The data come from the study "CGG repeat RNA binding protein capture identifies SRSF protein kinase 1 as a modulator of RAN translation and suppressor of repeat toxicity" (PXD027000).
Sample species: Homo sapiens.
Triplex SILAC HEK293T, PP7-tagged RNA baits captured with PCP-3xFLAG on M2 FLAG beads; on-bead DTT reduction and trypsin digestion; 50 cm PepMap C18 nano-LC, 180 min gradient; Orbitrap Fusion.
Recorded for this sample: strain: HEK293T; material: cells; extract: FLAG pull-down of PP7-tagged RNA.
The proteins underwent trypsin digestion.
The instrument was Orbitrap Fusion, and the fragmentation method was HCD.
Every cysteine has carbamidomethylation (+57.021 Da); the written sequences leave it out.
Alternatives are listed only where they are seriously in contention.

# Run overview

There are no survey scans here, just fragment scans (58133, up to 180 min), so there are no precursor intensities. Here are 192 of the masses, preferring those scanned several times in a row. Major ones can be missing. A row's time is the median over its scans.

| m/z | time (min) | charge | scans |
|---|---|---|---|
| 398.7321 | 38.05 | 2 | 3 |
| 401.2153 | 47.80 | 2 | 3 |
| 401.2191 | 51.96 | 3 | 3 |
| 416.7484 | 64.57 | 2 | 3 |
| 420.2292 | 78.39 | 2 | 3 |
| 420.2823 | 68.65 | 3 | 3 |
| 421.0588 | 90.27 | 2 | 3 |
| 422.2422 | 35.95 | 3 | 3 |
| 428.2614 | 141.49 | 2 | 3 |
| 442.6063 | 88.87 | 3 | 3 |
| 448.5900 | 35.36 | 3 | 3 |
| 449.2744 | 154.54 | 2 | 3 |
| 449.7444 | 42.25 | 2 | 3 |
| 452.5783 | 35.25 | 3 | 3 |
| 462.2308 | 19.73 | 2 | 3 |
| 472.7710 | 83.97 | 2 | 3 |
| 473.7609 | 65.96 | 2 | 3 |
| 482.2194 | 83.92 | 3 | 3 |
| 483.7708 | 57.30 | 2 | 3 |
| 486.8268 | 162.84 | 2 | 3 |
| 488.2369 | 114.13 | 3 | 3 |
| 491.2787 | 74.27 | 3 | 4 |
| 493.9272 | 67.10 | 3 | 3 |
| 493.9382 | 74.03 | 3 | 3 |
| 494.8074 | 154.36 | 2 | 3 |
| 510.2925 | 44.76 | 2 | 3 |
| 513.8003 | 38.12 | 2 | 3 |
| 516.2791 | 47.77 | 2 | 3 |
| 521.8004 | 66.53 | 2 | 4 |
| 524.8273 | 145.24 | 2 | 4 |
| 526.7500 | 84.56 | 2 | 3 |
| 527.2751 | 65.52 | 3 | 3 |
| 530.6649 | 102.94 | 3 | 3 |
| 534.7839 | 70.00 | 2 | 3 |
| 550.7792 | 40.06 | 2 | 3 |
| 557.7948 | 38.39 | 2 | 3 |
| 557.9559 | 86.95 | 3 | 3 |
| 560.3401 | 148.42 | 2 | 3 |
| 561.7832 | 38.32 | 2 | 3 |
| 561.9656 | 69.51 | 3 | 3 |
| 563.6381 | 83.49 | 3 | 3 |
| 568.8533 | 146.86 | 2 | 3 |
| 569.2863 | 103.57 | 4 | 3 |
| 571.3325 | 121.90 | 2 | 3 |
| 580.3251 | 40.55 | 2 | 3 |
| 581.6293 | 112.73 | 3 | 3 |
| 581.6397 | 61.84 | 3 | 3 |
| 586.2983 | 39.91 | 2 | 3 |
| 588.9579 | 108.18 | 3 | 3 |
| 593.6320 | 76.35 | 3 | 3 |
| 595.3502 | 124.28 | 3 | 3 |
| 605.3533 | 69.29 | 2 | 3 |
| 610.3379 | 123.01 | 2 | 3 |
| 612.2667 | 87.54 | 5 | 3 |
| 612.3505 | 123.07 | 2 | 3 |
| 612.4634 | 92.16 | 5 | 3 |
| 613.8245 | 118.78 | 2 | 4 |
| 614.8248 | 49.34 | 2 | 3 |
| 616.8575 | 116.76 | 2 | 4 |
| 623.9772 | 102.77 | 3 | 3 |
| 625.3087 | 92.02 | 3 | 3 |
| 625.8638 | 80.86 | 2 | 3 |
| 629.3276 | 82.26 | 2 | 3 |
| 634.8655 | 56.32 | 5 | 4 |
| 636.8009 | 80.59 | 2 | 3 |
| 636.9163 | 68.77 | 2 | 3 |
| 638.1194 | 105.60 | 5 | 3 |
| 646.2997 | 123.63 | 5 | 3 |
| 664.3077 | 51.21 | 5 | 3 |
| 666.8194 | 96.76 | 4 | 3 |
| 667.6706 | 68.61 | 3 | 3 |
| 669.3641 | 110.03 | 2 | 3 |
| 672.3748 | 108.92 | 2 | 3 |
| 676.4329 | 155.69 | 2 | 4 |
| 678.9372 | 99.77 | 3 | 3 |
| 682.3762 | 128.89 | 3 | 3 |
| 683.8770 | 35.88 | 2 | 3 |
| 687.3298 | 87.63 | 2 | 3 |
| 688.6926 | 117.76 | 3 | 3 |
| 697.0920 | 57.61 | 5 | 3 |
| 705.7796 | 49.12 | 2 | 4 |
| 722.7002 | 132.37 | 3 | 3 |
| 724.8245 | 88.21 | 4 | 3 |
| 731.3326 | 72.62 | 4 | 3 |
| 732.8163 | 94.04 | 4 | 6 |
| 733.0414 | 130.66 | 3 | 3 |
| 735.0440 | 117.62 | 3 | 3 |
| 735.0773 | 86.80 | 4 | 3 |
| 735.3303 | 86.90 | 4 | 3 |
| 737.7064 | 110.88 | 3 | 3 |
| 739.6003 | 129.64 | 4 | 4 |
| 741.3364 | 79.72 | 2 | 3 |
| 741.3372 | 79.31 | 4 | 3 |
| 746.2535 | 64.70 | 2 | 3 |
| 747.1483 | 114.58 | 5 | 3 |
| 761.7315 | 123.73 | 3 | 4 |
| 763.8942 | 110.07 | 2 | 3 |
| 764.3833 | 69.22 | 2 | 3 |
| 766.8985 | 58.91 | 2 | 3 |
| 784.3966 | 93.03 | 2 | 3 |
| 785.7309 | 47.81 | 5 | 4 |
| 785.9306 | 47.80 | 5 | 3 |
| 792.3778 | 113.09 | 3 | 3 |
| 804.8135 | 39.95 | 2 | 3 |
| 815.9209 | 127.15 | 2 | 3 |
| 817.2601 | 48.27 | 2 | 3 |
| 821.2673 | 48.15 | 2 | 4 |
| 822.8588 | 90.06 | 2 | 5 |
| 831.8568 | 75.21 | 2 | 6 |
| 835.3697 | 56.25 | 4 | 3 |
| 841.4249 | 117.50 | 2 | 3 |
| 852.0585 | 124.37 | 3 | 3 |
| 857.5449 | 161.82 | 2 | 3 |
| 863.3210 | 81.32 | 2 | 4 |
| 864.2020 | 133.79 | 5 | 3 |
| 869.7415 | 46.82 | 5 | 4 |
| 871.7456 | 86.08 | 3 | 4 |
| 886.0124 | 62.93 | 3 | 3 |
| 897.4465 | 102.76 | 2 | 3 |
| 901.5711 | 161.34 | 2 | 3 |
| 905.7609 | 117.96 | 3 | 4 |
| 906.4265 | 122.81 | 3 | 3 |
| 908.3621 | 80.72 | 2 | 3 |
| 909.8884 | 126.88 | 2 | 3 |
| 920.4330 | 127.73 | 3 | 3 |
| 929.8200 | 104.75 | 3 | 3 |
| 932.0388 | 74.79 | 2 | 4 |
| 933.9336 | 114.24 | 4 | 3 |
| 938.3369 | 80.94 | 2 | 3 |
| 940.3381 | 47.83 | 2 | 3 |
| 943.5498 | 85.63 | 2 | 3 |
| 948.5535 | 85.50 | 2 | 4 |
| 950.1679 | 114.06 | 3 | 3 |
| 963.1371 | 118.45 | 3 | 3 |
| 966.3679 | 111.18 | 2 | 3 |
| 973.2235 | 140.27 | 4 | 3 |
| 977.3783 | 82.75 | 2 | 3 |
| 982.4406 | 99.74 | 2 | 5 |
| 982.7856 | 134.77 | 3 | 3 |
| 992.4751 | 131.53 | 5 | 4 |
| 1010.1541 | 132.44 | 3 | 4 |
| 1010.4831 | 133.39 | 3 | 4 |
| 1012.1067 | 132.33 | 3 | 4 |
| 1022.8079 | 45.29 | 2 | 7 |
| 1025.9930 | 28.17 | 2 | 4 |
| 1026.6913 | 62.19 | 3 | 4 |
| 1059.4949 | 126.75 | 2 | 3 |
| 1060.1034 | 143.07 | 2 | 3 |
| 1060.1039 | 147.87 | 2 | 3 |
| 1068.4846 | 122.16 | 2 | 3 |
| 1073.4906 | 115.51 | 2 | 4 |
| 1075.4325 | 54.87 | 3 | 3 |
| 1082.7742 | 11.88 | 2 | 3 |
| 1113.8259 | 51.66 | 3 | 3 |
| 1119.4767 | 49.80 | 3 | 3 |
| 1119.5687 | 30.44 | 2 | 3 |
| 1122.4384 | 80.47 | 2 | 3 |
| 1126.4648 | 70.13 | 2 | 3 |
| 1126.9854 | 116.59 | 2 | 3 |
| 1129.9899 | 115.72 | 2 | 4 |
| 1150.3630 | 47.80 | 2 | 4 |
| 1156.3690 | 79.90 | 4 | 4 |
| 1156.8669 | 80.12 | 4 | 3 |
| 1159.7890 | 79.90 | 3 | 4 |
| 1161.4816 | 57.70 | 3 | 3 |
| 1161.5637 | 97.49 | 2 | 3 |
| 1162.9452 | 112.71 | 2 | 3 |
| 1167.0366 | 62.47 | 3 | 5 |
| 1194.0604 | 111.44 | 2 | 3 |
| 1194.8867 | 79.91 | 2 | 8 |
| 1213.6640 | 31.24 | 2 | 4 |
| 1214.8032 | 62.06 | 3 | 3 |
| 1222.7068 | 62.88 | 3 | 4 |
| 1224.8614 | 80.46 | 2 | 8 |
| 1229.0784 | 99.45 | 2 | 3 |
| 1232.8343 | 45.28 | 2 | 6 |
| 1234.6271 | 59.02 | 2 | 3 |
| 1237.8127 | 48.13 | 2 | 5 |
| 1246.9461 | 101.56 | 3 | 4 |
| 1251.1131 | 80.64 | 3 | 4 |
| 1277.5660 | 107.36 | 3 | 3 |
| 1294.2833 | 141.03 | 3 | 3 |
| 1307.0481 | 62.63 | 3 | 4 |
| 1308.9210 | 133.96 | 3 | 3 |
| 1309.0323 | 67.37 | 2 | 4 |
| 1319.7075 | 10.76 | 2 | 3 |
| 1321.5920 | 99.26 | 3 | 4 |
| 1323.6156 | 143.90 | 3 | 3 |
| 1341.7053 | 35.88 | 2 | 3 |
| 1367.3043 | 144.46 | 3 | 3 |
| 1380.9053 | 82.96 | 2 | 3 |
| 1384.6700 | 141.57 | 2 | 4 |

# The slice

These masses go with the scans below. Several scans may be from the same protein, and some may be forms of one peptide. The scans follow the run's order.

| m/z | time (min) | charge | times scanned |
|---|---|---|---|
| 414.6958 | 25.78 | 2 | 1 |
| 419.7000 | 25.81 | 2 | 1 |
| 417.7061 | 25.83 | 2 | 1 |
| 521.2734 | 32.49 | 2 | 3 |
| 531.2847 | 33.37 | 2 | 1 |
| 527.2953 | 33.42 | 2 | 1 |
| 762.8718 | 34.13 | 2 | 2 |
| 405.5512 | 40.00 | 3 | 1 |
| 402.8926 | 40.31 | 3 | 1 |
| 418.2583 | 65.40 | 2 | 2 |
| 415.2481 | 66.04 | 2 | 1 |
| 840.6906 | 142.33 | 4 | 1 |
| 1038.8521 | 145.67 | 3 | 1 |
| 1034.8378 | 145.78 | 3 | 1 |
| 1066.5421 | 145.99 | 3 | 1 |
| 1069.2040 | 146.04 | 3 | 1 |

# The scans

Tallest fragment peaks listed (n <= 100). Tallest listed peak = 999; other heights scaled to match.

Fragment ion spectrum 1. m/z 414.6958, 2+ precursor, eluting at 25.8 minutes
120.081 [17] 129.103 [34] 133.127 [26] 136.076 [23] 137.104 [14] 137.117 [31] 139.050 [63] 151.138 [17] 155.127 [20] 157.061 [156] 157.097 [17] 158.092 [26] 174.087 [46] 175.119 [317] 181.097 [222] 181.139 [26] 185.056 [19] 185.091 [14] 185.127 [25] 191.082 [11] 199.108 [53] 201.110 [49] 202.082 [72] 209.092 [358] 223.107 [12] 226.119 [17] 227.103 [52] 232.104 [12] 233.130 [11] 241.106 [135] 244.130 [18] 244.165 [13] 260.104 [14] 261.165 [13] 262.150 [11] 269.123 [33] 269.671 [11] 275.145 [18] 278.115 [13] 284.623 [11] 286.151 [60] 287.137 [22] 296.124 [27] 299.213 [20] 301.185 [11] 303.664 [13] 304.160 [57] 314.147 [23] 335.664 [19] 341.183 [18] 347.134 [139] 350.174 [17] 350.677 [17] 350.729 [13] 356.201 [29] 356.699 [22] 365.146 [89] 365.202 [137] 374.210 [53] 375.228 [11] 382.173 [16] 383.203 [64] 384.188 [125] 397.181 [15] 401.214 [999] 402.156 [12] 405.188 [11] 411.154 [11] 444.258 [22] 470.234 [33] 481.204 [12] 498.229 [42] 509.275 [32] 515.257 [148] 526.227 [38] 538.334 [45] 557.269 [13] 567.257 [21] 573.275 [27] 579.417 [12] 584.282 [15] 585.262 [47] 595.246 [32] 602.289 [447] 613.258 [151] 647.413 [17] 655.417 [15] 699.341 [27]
Peptide call: EPSNPER [99%]
From: Eukaryotic translation initiation factor 4B (EIF4B, P23588)
Peak identities: 175.119 = y(1), 304.160 = y(2), 401.214 = y(3), 515.257 = y(4), 602.289 = y(5), 699.341 = y(6), 350.174 = y(6)²⁺, 227.103 = b(2), 158.092 = y(1)-NH3, 286.151 = y(2)-H2O, 287.137 = y(2)-NH3, 383.203 = y(3)-H2O, 384.188 = y(3)-NH3, 498.229 = y(4)-NH3, 584.282 = y(5)-H2O, 585.262 = y(5)-NH3, 209.092 = b(2)-H2O, 296.124 = b(3)-H2O, 411.154 = b(4)-NH3, 199.108 = a(2), 157.097 = internal PS-CO, 174.087 = internal SN-CO, 185.091 = internal PS, 202.082 = internal SN

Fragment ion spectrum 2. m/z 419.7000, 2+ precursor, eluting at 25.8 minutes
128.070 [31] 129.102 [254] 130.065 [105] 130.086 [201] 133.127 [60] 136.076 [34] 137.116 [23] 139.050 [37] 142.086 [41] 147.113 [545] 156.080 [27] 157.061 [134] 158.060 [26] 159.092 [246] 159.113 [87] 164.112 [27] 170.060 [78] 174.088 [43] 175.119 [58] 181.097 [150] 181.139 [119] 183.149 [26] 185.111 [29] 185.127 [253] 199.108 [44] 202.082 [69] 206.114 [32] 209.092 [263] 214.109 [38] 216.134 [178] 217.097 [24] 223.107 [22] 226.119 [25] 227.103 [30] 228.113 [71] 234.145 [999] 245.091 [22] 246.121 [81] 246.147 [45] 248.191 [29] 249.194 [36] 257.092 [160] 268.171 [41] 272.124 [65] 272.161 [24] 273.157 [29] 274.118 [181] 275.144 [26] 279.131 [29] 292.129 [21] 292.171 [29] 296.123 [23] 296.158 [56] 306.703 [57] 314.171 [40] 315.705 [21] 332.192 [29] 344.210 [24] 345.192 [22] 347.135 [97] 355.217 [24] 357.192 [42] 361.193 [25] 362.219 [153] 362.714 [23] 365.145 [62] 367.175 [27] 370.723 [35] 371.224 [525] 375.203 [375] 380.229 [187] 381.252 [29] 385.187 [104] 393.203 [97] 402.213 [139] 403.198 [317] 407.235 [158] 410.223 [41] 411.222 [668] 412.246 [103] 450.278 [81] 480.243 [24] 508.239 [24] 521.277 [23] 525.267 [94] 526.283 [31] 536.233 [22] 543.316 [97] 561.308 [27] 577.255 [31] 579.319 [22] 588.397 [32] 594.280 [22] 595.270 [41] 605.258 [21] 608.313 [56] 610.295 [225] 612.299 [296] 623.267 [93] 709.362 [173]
Against scan 1, this peptide measures about 10.01 Da heavier. The peaks in common include that scan's b(2). Moved by the same mass: that scan's y(1) to 185.127, y(2) to 314.171, y(3) to 411.222, y(4) to 525.267, y(5) to 612.299.
Peptide call: EPSNPER(+10) [99%]
From: Eukaryotic translation initiation factor 4B (EIF4B, P23588)
Peak identities: 185.127 = y(1), 314.171 = y(2), 411.222 = y(3), 525.267 = y(4), 612.299 = y(5), 227.103 = b(2), 296.158 = y(2)-H2O, 508.239 = y(4)-NH3, 595.270 = y(5)-NH3, 209.092 = b(2)-H2O, 296.123 = b(3)-H2O, 199.108 = a(2)

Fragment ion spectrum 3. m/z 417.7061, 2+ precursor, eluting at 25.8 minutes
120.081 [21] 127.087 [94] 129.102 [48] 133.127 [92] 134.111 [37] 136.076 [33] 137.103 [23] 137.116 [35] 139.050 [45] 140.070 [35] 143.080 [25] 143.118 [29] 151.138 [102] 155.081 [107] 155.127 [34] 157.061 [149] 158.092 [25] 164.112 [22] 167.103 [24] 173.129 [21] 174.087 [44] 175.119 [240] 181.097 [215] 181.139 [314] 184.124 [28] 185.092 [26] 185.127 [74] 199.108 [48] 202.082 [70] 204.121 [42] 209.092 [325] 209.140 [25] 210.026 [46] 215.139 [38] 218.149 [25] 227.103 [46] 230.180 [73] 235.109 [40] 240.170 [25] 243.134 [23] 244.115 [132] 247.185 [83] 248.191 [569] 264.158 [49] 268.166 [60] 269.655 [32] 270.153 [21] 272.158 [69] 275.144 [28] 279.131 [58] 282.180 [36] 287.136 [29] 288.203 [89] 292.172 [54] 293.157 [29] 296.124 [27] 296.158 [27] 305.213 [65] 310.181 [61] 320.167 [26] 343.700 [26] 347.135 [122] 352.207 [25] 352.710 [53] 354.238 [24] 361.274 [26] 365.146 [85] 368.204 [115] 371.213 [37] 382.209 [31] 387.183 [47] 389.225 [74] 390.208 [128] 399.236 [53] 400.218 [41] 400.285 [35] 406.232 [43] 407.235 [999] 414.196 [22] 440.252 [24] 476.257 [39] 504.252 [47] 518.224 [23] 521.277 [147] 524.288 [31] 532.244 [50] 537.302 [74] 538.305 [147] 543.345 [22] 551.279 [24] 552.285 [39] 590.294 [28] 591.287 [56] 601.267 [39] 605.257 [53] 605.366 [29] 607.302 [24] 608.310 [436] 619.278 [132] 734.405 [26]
Against scan 1, the neutral mass is about 6.02 Da heavier. Recurring here: that scan's b(2). Moved by the same mass: that scan's y(1) to 181.139, y(2) to 310.181, y(3) to 407.235, y(4) to 521.277, y(5) to 608.310.
Peptide call: EPSNPER(+6) [99%]
From: Eukaryotic translation initiation factor 4B (EIF4B, P23588)
Peak identities: 181.139 = y(1), 310.181 = y(2), 407.235 = y(3), 521.277 = y(4), 608.310 = y(5), 227.103 = b(2), 164.112 = y(1)-NH3, 292.172 = y(2)-H2O, 293.157 = y(2)-NH3, 389.225 = y(3)-H2O, 390.208 = y(3)-NH3, 504.252 = y(4)-NH3, 590.294 = y(5)-H2O, 591.287 = y(5)-NH3, 209.092 = b(2)-H2O, 296.124 = b(3)-H2O, 199.108 = a(2)

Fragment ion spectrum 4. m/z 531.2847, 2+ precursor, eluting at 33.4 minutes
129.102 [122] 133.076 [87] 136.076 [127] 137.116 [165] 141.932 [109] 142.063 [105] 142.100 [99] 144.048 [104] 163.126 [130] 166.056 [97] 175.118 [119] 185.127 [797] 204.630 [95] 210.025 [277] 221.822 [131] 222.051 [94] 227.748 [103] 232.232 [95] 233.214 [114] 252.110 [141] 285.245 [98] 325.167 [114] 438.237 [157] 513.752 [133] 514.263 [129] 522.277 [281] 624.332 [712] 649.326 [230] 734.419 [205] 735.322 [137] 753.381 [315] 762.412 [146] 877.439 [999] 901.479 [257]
Peptide call: AAR(+10)EPNIDR(+10) [98%]
From: Eukaryotic translation initiation factor 4B (EIF4B, P23588)
Peak identities: 185.127 = y(1), 624.332 = y(5), 753.381 = y(6), 438.237 = b(4), 649.326 = b(6), 325.167 = b(6)²⁺, 762.412 = b(7), 877.439 = b(8), 901.479 = y(7)-H2O, 734.419 = a(7), 522.277 = precursor-H2O²⁺

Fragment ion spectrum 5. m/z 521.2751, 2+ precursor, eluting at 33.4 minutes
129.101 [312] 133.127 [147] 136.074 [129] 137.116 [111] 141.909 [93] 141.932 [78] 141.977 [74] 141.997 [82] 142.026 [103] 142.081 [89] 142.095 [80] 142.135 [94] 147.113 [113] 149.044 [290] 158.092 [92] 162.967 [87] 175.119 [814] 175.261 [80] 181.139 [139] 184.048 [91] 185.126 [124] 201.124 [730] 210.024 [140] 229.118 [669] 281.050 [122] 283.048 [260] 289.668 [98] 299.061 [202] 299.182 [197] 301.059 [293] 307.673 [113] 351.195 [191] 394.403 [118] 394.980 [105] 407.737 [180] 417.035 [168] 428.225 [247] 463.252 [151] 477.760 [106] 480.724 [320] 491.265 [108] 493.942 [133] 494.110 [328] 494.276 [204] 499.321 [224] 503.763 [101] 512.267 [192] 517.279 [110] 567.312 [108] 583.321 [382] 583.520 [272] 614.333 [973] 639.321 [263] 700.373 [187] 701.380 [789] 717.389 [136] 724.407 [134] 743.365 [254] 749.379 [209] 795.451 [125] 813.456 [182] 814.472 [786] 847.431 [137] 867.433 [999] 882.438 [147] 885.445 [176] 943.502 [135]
Peptide call: AAREPNIDR [98%]
From: Eukaryotic translation initiation factor 4B (EIF4B, P23588)
Peak identities: 175.119 = y(1), 743.365 = y(6), 299.182 = b(3), 428.225 = b(4), 639.321 = b(6), 867.433 = b(8), 158.092 = y(1)-NH3, 882.438 = y(7)-NH3, 512.267 = precursor-H2O²⁺

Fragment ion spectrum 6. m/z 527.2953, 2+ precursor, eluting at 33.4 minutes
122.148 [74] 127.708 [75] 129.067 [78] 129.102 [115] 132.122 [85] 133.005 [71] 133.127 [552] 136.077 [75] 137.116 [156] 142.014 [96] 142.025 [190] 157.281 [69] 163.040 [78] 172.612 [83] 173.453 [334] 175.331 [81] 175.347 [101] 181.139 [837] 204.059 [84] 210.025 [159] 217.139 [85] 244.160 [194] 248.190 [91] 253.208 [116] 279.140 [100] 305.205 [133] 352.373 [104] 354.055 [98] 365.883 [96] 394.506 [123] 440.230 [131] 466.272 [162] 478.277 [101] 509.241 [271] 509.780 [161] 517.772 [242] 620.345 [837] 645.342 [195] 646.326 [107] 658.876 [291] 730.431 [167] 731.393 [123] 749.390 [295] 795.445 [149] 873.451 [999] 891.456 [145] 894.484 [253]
Peptide call: AAR(+6)EPNIDR(+6) [98%]
From: Eukaryotic translation initiation factor 4B (EIF4B, P23588)
Peak identities: 181.139 = y(1), 620.345 = y(5), 749.390 = y(6), 305.205 = b(3), 645.342 = b(6), 873.451 = b(8), 279.140 = y(2)-NH3, 894.484 = y(7)-NH3

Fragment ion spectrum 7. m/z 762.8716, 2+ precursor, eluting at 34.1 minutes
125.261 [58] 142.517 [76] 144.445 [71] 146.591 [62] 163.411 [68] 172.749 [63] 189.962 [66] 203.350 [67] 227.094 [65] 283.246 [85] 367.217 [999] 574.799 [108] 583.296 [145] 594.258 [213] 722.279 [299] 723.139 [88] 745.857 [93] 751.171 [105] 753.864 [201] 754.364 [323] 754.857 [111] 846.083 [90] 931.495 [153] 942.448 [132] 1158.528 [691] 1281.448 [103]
Peptide call: NR(+6)DSDK(+4)TDTDWR(+6) [50%]
From: Eukaryotic translation initiation factor 4B (EIF4B, P23588), if the peptide is right
Peak identities: 367.217 = y(2), 583.296 = y(4), 931.495 = y(7), 594.258 = b(5), 942.448 = b(8), 1158.528 = b(10), 753.864 = precursor-H2O²⁺, 754.364 = precursor-NH3²⁺

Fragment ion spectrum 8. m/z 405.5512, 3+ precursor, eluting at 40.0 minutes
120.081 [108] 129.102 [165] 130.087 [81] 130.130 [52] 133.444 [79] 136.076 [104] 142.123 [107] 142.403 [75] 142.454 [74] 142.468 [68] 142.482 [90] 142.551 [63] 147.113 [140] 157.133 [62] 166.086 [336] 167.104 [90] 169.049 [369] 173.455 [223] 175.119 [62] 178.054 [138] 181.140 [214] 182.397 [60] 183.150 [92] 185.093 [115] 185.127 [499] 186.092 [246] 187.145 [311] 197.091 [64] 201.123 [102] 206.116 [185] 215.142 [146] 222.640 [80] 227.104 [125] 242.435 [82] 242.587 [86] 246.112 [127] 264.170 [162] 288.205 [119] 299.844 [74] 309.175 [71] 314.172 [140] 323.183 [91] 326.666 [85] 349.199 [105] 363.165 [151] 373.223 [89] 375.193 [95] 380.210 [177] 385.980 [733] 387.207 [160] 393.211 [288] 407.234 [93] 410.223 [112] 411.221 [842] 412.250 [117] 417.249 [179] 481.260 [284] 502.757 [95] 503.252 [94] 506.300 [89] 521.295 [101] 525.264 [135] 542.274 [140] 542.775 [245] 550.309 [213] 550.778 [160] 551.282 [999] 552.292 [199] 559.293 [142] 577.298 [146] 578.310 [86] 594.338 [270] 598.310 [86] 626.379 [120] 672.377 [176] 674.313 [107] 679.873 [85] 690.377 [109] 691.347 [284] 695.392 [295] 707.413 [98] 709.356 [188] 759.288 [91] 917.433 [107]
Against scan 2, the neutral mass is about 376.25 Da heavier. Shared peaks include scan 2's y(1), y(2), y(3) and y(4).
Peptide call: LPR(+10)EPSNPER(+10) [99%]
From: Eukaryotic translation initiation factor 4B (EIF4B, P23588)
Peak identities: 185.127 = y(1), 314.172 = y(2), 411.221 = y(3), 206.116 = y(3)²⁺, 525.264 = y(4), 709.356 = y(6), 502.757 = y(8)²⁺, 551.282 = y(9)²⁺, 506.300 = b(4), 690.377 = b(6), 393.211 = y(3)-H2O, 691.347 = y(6)-H2O, 542.274 = y(9)-H2O²⁺, 542.775 = y(9)-NH3²⁺, 672.377 = b(6)-H2O, 183.150 = a(2), 577.298 = internal PR(+10)EPS

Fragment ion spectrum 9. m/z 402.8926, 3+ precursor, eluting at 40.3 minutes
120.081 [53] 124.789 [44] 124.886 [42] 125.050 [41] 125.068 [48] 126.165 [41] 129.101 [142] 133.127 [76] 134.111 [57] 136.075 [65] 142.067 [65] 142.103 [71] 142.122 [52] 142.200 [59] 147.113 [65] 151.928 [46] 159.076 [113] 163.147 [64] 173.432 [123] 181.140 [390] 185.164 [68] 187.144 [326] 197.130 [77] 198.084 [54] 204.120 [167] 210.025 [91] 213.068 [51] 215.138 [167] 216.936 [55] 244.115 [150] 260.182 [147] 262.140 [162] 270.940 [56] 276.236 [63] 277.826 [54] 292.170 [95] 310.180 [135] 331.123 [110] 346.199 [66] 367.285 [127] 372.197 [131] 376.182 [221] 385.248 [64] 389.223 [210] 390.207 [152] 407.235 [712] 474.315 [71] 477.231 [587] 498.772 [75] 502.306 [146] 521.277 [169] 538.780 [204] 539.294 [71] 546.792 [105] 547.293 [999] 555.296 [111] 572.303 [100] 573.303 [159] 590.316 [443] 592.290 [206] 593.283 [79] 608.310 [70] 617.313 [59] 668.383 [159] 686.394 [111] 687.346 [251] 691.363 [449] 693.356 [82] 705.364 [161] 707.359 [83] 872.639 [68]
Compared with scan 3, this peptide measures about 372.26 Da heavier. The peaks in common include that scan's y(1), y(2), y(3), y(4) and y(5).
Peptide call: LPR(+6)EPSNPER(+6) [99%]
From: Eukaryotic translation initiation factor 4B (EIF4B, P23588)
Peak identities: 181.140 = y(1), 310.180 = y(2), 407.235 = y(3), 204.120 = y(3)²⁺, 521.277 = y(4), 608.310 = y(5), 705.364 = y(6), 498.772 = y(8)²⁺, 547.293 = y(9)²⁺, 502.306 = b(4), 686.394 = b(6), 292.170 = y(2)-H2O, 389.223 = y(3)-H2O, 390.207 = y(3)-NH3, 687.346 = y(6)-H2O, 538.780 = y(9)-NH3²⁺, 668.383 = b(6)-H2O, 474.315 = a(4), 260.182 = internal PR(+6)

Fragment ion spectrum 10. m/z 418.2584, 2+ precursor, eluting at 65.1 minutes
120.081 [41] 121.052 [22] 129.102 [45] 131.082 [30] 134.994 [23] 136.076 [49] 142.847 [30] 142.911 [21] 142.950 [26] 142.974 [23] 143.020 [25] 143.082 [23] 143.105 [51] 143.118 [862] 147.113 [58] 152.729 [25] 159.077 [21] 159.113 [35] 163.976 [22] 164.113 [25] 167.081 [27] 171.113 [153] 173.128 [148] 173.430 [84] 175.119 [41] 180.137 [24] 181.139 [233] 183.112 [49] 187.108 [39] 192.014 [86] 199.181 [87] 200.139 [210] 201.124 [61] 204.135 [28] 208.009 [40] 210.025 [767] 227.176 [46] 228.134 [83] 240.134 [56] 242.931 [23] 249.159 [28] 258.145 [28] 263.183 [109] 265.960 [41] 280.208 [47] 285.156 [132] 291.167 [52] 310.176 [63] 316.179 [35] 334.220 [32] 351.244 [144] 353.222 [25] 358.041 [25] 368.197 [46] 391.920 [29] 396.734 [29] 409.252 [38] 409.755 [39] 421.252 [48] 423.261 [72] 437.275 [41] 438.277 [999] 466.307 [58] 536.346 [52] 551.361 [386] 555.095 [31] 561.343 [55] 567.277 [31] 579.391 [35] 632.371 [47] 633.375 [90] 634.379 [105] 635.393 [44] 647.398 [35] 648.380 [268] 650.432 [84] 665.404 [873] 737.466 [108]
Peptide call: GLNISAVR(+6) [99%]
From: Eukaryotic translation initiation factor 4B (EIF4B, P23588)
Peak identities: 181.139 = y(1), 280.208 = y(2), 351.244 = y(3), 438.277 = y(4), 551.361 = y(5), 665.404 = y(6), 171.113 = b(2), 285.156 = b(3), 164.113 = y(1)-NH3, 263.183 = y(2)-NH3, 334.220 = y(3)-NH3, 421.252 = y(4)-NH3, 647.398 = y(6)-H2O, 648.380 = y(6)-NH3, 143.118 = a(2), 409.252 = precursor-H2O²⁺, 131.082 = internal SA-CO, 159.077 = internal SA, 173.128 = internal IS-CO, 183.112 = internal IS-H2O, 200.139 = internal LN-CO, 201.124 = internal IS, 228.134 = internal LN, 240.134 = internal SAV-H2O, 258.145 = internal SAV, 409.755 = precursor-H2O²⁺ iso1

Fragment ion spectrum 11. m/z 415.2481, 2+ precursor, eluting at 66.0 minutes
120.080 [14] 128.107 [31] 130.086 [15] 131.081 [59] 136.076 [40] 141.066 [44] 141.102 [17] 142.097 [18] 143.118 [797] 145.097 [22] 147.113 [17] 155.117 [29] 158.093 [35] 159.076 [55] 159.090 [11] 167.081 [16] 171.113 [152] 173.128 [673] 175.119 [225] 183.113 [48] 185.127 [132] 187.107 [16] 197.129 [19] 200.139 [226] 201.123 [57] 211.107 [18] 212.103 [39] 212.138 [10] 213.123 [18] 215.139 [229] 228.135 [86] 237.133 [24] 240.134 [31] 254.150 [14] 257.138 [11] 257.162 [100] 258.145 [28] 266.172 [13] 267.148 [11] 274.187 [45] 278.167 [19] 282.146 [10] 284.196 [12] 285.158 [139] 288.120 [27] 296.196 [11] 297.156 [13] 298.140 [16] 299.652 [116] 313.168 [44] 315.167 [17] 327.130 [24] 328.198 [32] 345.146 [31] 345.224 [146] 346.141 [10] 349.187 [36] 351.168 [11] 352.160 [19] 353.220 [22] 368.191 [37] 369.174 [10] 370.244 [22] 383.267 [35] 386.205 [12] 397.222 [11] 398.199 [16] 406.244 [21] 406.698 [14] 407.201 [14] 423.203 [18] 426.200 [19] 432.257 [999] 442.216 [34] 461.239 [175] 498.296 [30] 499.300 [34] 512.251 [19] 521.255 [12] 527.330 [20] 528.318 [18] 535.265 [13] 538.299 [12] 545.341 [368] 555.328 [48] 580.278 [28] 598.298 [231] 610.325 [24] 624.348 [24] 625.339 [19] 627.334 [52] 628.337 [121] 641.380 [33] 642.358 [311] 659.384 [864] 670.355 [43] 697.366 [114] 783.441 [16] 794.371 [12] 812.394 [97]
Compared with scan 10, this peptide measures about 6.02 Da lighter. Shared peaks include scan 10's b(2) and b(3). Moved by the same mass: that scan's y(1) to 175.119, y(2) to 274.187, y(3) to 345.224, y(4) to 432.257, y(5) to 545.341.
Peptide call: GLNISAVR [99%]
From: Eukaryotic translation initiation factor 4B (EIF4B, P23588)
Peak identities: 175.119 = y(1), 274.187 = y(2), 345.224 = y(3), 432.257 = y(4), 545.341 = y(5), 659.384 = y(6), 171.113 = b(2), 285.158 = b(3), 158.093 = y(1)-NH3, 328.198 = y(3)-NH3, 527.330 = y(5)-H2O, 528.318 = y(5)-NH3, 642.358 = y(6)-NH3, 267.148 = b(3)-H2O, 538.299 = b(6)-H2O, 143.118 = a(2), 257.162 = a(3), 406.244 = precursor-H2O²⁺, 131.081 = internal SA-CO, 141.066 = internal SA-H2O, 159.076 = internal SA, 173.128 = internal IS-CO, 183.113 = internal IS-H2O, 200.139 = internal LN-CO, 201.123 = internal IS, 228.135 = internal LN, 240.134 = internal SAV-H2O, 258.145 = internal SAV, 297.156 = internal NIS-H2O, 315.167 = internal NIS, 386.205 = internal NISA

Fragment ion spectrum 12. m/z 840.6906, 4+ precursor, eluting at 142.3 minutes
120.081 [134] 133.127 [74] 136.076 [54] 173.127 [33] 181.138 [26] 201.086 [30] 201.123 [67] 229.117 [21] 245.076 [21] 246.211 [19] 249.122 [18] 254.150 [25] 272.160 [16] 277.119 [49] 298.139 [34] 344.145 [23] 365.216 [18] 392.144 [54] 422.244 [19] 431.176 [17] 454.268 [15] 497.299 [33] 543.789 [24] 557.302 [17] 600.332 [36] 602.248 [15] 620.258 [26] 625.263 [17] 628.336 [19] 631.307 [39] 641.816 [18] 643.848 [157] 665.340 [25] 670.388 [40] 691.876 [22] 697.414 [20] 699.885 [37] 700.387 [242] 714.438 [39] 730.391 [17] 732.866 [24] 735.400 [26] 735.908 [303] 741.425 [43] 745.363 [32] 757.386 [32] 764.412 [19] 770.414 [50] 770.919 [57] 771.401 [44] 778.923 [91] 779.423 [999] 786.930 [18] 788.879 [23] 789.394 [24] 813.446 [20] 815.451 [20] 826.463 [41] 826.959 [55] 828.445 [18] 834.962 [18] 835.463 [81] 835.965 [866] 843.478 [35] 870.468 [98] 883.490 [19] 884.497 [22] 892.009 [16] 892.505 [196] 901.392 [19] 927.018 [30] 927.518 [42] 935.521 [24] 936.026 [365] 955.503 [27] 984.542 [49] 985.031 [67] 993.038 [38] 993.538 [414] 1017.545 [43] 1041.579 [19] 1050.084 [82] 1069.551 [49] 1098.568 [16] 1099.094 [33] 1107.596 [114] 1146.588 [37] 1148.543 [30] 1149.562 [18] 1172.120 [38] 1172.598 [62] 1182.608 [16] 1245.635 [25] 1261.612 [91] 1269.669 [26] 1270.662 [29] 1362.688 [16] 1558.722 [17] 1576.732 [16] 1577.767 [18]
Peptide call: LK(+4)GFGYAEFEDLDSLLSALSLNEESLGNR(+6)R(+6) [98%]
From: Eukaryotic translation initiation factor 4B (EIF4B, P23588)
Peak identities: 181.138 = y(1), 714.438 = y(6), 843.478 = y(7), 422.244 = y(7)²⁺, 543.789 = y(9)²⁺, 600.332 = y(10)²⁺, 643.848 = y(11)²⁺, 700.387 = y(12)²⁺, 735.908 = y(13)²⁺, 779.423 = y(14)²⁺, 835.965 = y(15)²⁺, 892.505 = y(16)²⁺, 936.026 = y(17)²⁺, 993.538 = y(18)²⁺, 1050.084 = y(19)²⁺, 1107.596 = y(20)²⁺, 1172.120 = y(21)²⁺, 1245.635 = y(22)²⁺, 246.211 = b(2), 670.388 = b(6), 741.425 = b(7), 870.468 = b(8), 1017.545 = b(9), 1146.588 = b(10), 1261.612 = b(11), 631.307 = b(11)²⁺, 745.363 = b(13)²⁺, 1576.732 = b(14), 788.879 = b(14)²⁺, 497.299 = y(4)-NH3, 697.414 = y(6)-NH3, 826.463 = y(7)-NH3, 955.503 = y(8)-NH3, 1069.551 = y(9)-NH3, 1269.669 = y(11)-NH3, 691.876 = y(12)-NH3²⁺, 770.414 = y(14)-H2O²⁺, 770.919 = y(14)-NH3²⁺, 826.959 = y(15)-H2O²⁺, 927.018 = y(17)-H2O²⁺, 927.518 = y(17)-NH3²⁺, 984.542 = y(18)-H2O²⁺, 985.031 = y(18)-NH3²⁺, 1041.579 = y(19)-NH3²⁺, 1099.094 = y(20)-NH3²⁺, 1558.722 = b(14)-H2O, 173.127 = internal SL-CO, 201.086 = internal AE, 201.123 = internal SL, 229.117 = internal DL, 245.076 = internal ED, 249.122 = internal EF-CO, 254.150 = internal LSA-H2O, 272.160 = internal LSA, 277.119 = internal EF, 344.145 = internal DLD, 392.144 = internal FED, 431.176 = internal DLDS, 120.081 = F immonium, 136.076 = Y immonium, 1270.662 = y(11)-NH3 iso1

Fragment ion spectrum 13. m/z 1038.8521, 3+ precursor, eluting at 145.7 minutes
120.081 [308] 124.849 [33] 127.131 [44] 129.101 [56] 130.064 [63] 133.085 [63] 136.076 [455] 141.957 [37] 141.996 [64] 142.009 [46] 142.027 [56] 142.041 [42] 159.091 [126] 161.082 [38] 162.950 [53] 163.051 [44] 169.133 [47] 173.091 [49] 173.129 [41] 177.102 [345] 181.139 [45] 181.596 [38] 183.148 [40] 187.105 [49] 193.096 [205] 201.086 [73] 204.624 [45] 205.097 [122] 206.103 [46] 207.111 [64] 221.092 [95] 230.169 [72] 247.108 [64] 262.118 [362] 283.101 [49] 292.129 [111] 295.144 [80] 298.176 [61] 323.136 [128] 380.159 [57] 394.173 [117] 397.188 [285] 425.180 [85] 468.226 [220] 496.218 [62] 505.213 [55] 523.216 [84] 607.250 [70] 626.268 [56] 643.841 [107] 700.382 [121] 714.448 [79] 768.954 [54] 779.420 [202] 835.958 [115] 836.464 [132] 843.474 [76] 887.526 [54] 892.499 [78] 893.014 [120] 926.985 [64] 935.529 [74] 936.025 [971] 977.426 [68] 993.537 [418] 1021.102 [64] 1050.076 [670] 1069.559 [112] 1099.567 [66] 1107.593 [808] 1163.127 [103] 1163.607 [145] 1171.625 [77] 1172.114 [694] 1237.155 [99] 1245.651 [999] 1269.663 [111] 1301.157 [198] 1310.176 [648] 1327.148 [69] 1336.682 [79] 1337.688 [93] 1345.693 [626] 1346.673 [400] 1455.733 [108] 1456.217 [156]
Relative to scan 12, the neutral mass is about 245.20 Da lighter. Recurring here: scan 12's y(15)²⁺, y(16)²⁺, y(17)²⁺, y(18)²⁺, y(19)²⁺, y(20)²⁺, y(21)²⁺ and y(22)²⁺. Moved by the same mass: that scan's b(6) to 425.180 (b(4) here), b(7) to 496.218 (b(5) here).
Peptide call: GFGYAEFEDLDSLLSALSLNEESLGNR(+6)R(+6) [99%]
From: Eukaryotic translation initiation factor 4B (EIF4B, P23588)
Peak identities: 181.139 = y(1), 714.448 = y(6), 843.474 = y(7), 643.841 = y(11)²⁺, 700.382 = y(12)²⁺, 779.420 = y(14)²⁺, 835.958 = y(15)²⁺, 892.499 = y(16)²⁺, 936.025 = y(17)²⁺, 993.537 = y(18)²⁺, 1050.076 = y(19)²⁺, 1107.593 = y(20)²⁺, 1172.114 = y(21)²⁺, 1245.651 = y(22)²⁺, 1310.176 = y(23)²⁺, 1345.693 = y(24)²⁺, 1455.733 = y(26)²⁺, 205.097 = b(2), 262.118 = b(3), 425.180 = b(4), 496.218 = b(5), 1069.559 = y(9)-NH3, 1269.663 = y(11)-NH3, 1163.127 = y(21)-H2O²⁺, 1163.607 = y(21)-NH3²⁺, 1237.155 = y(22)-NH3²⁺, 1301.157 = y(23)-H2O²⁺, 1336.682 = y(24)-H2O²⁺, 607.250 = b(6)-H2O, 177.102 = a(2), 397.188 = a(4), 468.226 = a(5), 173.091 = internal AE-CO, 193.096 = internal GY-CO, 201.086 = internal AE, 221.092 = internal GY, 292.129 = internal GYA, 120.081 = F immonium, 136.076 = Y immonium, 836.464 = y(15)²⁺ iso1

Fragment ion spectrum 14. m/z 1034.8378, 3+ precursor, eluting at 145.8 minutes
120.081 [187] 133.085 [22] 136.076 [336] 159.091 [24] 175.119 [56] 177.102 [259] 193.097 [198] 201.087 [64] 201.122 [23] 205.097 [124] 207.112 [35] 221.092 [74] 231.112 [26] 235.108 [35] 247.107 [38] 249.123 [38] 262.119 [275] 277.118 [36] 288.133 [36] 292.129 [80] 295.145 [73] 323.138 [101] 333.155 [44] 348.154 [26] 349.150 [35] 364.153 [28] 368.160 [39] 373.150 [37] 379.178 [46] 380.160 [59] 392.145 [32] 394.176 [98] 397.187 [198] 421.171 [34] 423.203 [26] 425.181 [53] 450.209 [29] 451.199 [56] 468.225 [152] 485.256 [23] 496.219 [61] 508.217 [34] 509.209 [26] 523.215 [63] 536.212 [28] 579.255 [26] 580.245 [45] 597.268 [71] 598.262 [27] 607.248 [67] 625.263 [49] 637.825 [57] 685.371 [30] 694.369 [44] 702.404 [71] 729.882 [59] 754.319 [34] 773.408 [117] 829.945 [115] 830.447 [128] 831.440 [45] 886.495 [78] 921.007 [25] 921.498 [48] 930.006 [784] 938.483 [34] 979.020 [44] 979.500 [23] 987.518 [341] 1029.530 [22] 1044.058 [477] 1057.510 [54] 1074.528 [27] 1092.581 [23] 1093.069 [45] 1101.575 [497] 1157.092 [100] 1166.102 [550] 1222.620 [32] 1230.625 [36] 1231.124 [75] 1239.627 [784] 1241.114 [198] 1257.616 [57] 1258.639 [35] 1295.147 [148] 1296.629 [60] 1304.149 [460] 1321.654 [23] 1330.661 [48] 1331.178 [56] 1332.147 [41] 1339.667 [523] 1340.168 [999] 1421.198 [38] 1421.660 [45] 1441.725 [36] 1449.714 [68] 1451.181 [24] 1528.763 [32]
Against scan 13, this peptide measures about 12.04 Da lighter. Recurring here: that scan's b(2), b(3), b(4) and b(5). Shifted by that mass, divided by the ion's charge: that scan's y(6) to 702.404, y(7) to 831.440, y(11)²⁺ to 637.825, y(12)²⁺ to 694.369, y(14)²⁺ to 773.408.
Peptide call: GFGYAEFEDLDSLLSALSLNEESLGNRR [99%]
From: Eukaryotic translation initiation factor 4B (EIF4B, P23588)
Peak identities: 175.119 = y(1), 702.404 = y(6), 831.440 = y(7), 1074.528 = y(9), 637.825 = y(11)²⁺, 694.369 = y(12)²⁺, 729.882 = y(13)²⁺, 773.408 = y(14)²⁺, 829.945 = y(15)²⁺, 886.495 = y(16)²⁺, 930.006 = y(17)²⁺, 987.518 = y(18)²⁺, 1044.058 = y(19)²⁺, 1101.575 = y(20)²⁺, 1166.102 = y(21)²⁺, 1239.627 = y(22)²⁺, 1304.149 = y(23)²⁺, 1339.667 = y(24)²⁺, 1421.198 = y(25)²⁺, 1449.714 = y(26)²⁺, 205.097 = b(2), 262.119 = b(3), 425.181 = b(4), 496.219 = b(5), 625.263 = b(6), 485.256 = y(4)-NH3, 685.371 = y(6)-NH3, 1057.510 = y(9)-NH3, 1257.616 = y(11)-NH3, 1528.763 = y(14)-NH3, 921.007 = y(17)-H2O²⁺, 921.498 = y(17)-NH3²⁺, 1093.069 = y(20)-NH3²⁺, 1157.092 = y(21)-H2O²⁺, 1230.625 = y(22)-H2O²⁺, 1231.124 = y(22)-NH3²⁺, 1295.147 = y(23)-H2O²⁺, 1330.661 = y(24)-H2O²⁺, 607.248 = b(6)-H2O, 754.319 = b(7)-H2O, 177.102 = a(2), 397.187 = a(4), 468.225 = a(5), 597.268 = a(6), 193.097 = internal GY-CO, 201.087 = internal AE, 201.122 = internal SL, 207.112 = internal YA-CO, 221.092 = internal GY, 235.108 = internal YA, 249.123 = internal EF-CO, 277.118 = internal EF, 292.129 = internal GYA, 348.154 = internal AEF, 364.153 = internal YAE, 368.160 = internal FGY, 392.145 = internal FED, 421.171 = internal GYAE, 120.081 = F immonium, 136.076 = Y immonium, 830.447 = y(15)²⁺ iso1, 1340.168 = y(24)²⁺ iso1

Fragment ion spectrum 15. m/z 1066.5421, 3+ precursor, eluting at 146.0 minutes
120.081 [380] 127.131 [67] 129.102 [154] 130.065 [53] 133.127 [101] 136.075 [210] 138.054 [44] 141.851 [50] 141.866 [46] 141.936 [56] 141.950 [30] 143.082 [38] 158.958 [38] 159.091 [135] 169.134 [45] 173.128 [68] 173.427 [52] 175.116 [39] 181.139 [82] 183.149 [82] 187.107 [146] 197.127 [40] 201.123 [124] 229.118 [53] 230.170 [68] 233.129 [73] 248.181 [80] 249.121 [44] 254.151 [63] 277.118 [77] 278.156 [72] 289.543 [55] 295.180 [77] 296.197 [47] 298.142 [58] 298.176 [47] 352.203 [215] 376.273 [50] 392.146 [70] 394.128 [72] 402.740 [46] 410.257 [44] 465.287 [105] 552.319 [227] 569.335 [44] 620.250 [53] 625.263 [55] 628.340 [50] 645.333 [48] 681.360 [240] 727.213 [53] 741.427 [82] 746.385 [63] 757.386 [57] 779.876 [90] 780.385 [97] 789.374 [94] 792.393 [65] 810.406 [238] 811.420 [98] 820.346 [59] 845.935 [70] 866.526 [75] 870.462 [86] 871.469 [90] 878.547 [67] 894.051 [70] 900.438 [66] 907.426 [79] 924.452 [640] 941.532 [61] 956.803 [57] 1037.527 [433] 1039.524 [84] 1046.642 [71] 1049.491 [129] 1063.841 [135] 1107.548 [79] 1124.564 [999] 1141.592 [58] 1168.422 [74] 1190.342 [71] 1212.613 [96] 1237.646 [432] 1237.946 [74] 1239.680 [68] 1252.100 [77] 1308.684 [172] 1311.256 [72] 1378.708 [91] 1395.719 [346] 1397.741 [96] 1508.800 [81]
Against scan 12, this peptide measures about 162.13 Da lighter. Shared peaks include that scan's b(7), b(8) and y(1). Moved by the same mass: that scan's y(6) to 552.319 (y(5) here), y(7) to 681.360 (y(6) here).
Peptide call: LK(+4)GFGYAEFEDLDSLLSALSLNEESLGNR(+6) [99%]
From: Eukaryotic translation initiation factor 4B (EIF4B, P23588)
Peak identities: 181.139 = y(1), 295.180 = y(2), 352.203 = y(3), 465.287 = y(4), 552.319 = y(5), 681.360 = y(6), 810.406 = y(7), 924.452 = y(8), 1037.527 = y(9), 1124.564 = y(10), 1237.646 = y(11), 1308.684 = y(12), 1395.719 = y(13), 1508.800 = y(14), 741.427 = b(7), 870.462 = b(8), 278.156 = y(2)-NH3, 792.393 = y(7)-H2O, 907.426 = y(8)-NH3, 1107.548 = y(10)-NH3, 746.385 = y(14)-NH3²⁺, 779.876 = b(14)-H2O²⁺, 173.128 = internal SL-CO, 201.123 = internal SL, 229.118 = internal DL, 249.121 = internal EF-CO, 277.118 = internal EF, 392.146 = internal FED, 120.081 = F immonium, 136.075 = Y immonium, 780.385 = b(14)-H2O²⁺ iso1, 871.469 = b(8) iso1

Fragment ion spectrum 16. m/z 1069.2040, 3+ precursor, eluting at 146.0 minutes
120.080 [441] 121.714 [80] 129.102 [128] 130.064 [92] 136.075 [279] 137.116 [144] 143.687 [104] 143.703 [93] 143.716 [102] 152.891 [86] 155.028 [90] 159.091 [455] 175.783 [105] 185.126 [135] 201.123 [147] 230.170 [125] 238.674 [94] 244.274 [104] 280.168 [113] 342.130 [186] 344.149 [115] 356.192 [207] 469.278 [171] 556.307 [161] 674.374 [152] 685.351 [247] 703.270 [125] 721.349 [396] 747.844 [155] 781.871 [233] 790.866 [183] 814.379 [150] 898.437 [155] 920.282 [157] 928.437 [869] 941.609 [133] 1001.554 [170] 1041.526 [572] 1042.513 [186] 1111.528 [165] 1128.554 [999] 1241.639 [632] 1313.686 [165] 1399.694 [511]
Peptide call: LK(+8)GFGYAEFEDLDSLLSALSLNEESLGNR(+10) [90%]
From: Eukaryotic translation initiation factor 4B (EIF4B, P23588)
Peak identities: 185.126 = y(1), 356.192 = y(3), 469.278 = y(4), 556.307 = y(5), 685.351 = y(6), 928.437 = y(8), 1041.526 = y(9), 1128.554 = y(10), 1241.639 = y(11), 1399.694 = y(13), 674.374 = b(6), 790.866 = b(14)²⁺, 1111.528 = y(10)-NH3, 781.871 = b(14)-H2O²⁺, 201.123 = internal SL, 120.080 = F immonium, 136.075 = Y immonium

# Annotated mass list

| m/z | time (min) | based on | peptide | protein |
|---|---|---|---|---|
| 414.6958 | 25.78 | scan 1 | EPSNPER | EIF4B |
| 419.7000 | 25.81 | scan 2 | EPSNPER(+10) | EIF4B |
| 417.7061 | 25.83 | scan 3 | EPSNPER(+6) | EIF4B |
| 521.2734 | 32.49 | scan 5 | AAREPNIDR | EIF4B |
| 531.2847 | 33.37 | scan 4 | AAR(+10)EPNIDR(+10) | EIF4B |
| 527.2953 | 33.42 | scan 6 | AAR(+6)EPNIDR(+6) | EIF4B |
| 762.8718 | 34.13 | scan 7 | NR(+6)DSDK(+4)TDTDWR(+6) (uncertain) | EIF4B, if the peptide is right |
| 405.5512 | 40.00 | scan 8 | LPR(+10)EPSNPER(+10) | EIF4B |
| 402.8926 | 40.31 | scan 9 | LPR(+6)EPSNPER(+6) | EIF4B |
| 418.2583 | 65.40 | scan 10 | GLNISAVR(+6) | EIF4B |
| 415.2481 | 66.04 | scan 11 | GLNISAVR | EIF4B |
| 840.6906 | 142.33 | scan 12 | LK(+4)GFGYAEFEDLDSLLSALSLNEESLGNR(+6)R(+6) | EIF4B |
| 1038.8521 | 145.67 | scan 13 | GFGYAEFEDLDSLLSALSLNEESLGNR(+6)R(+6) | EIF4B |
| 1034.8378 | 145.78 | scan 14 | GFGYAEFEDLDSLLSALSLNEESLGNRR | EIF4B |
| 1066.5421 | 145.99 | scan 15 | LK(+4)GFGYAEFEDLDSLLSALSLNEESLGNR(+6) | EIF4B |
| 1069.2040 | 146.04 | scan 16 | LK(+8)GFGYAEFEDLDSLLSALSLNEESLGNR(+10) | EIF4B |

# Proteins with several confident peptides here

- Scans 1, 2, 3, 4, 5, 6, 8, 9, 10, 11, 12, 13, 14, 15 and 16: 7 peptides of Eukaryotic translation initiation factor 4B (EIF4B, P23588). These scans cover residues 79-87 and 118-165 of its 611 residues. Scan 7 may belong here too.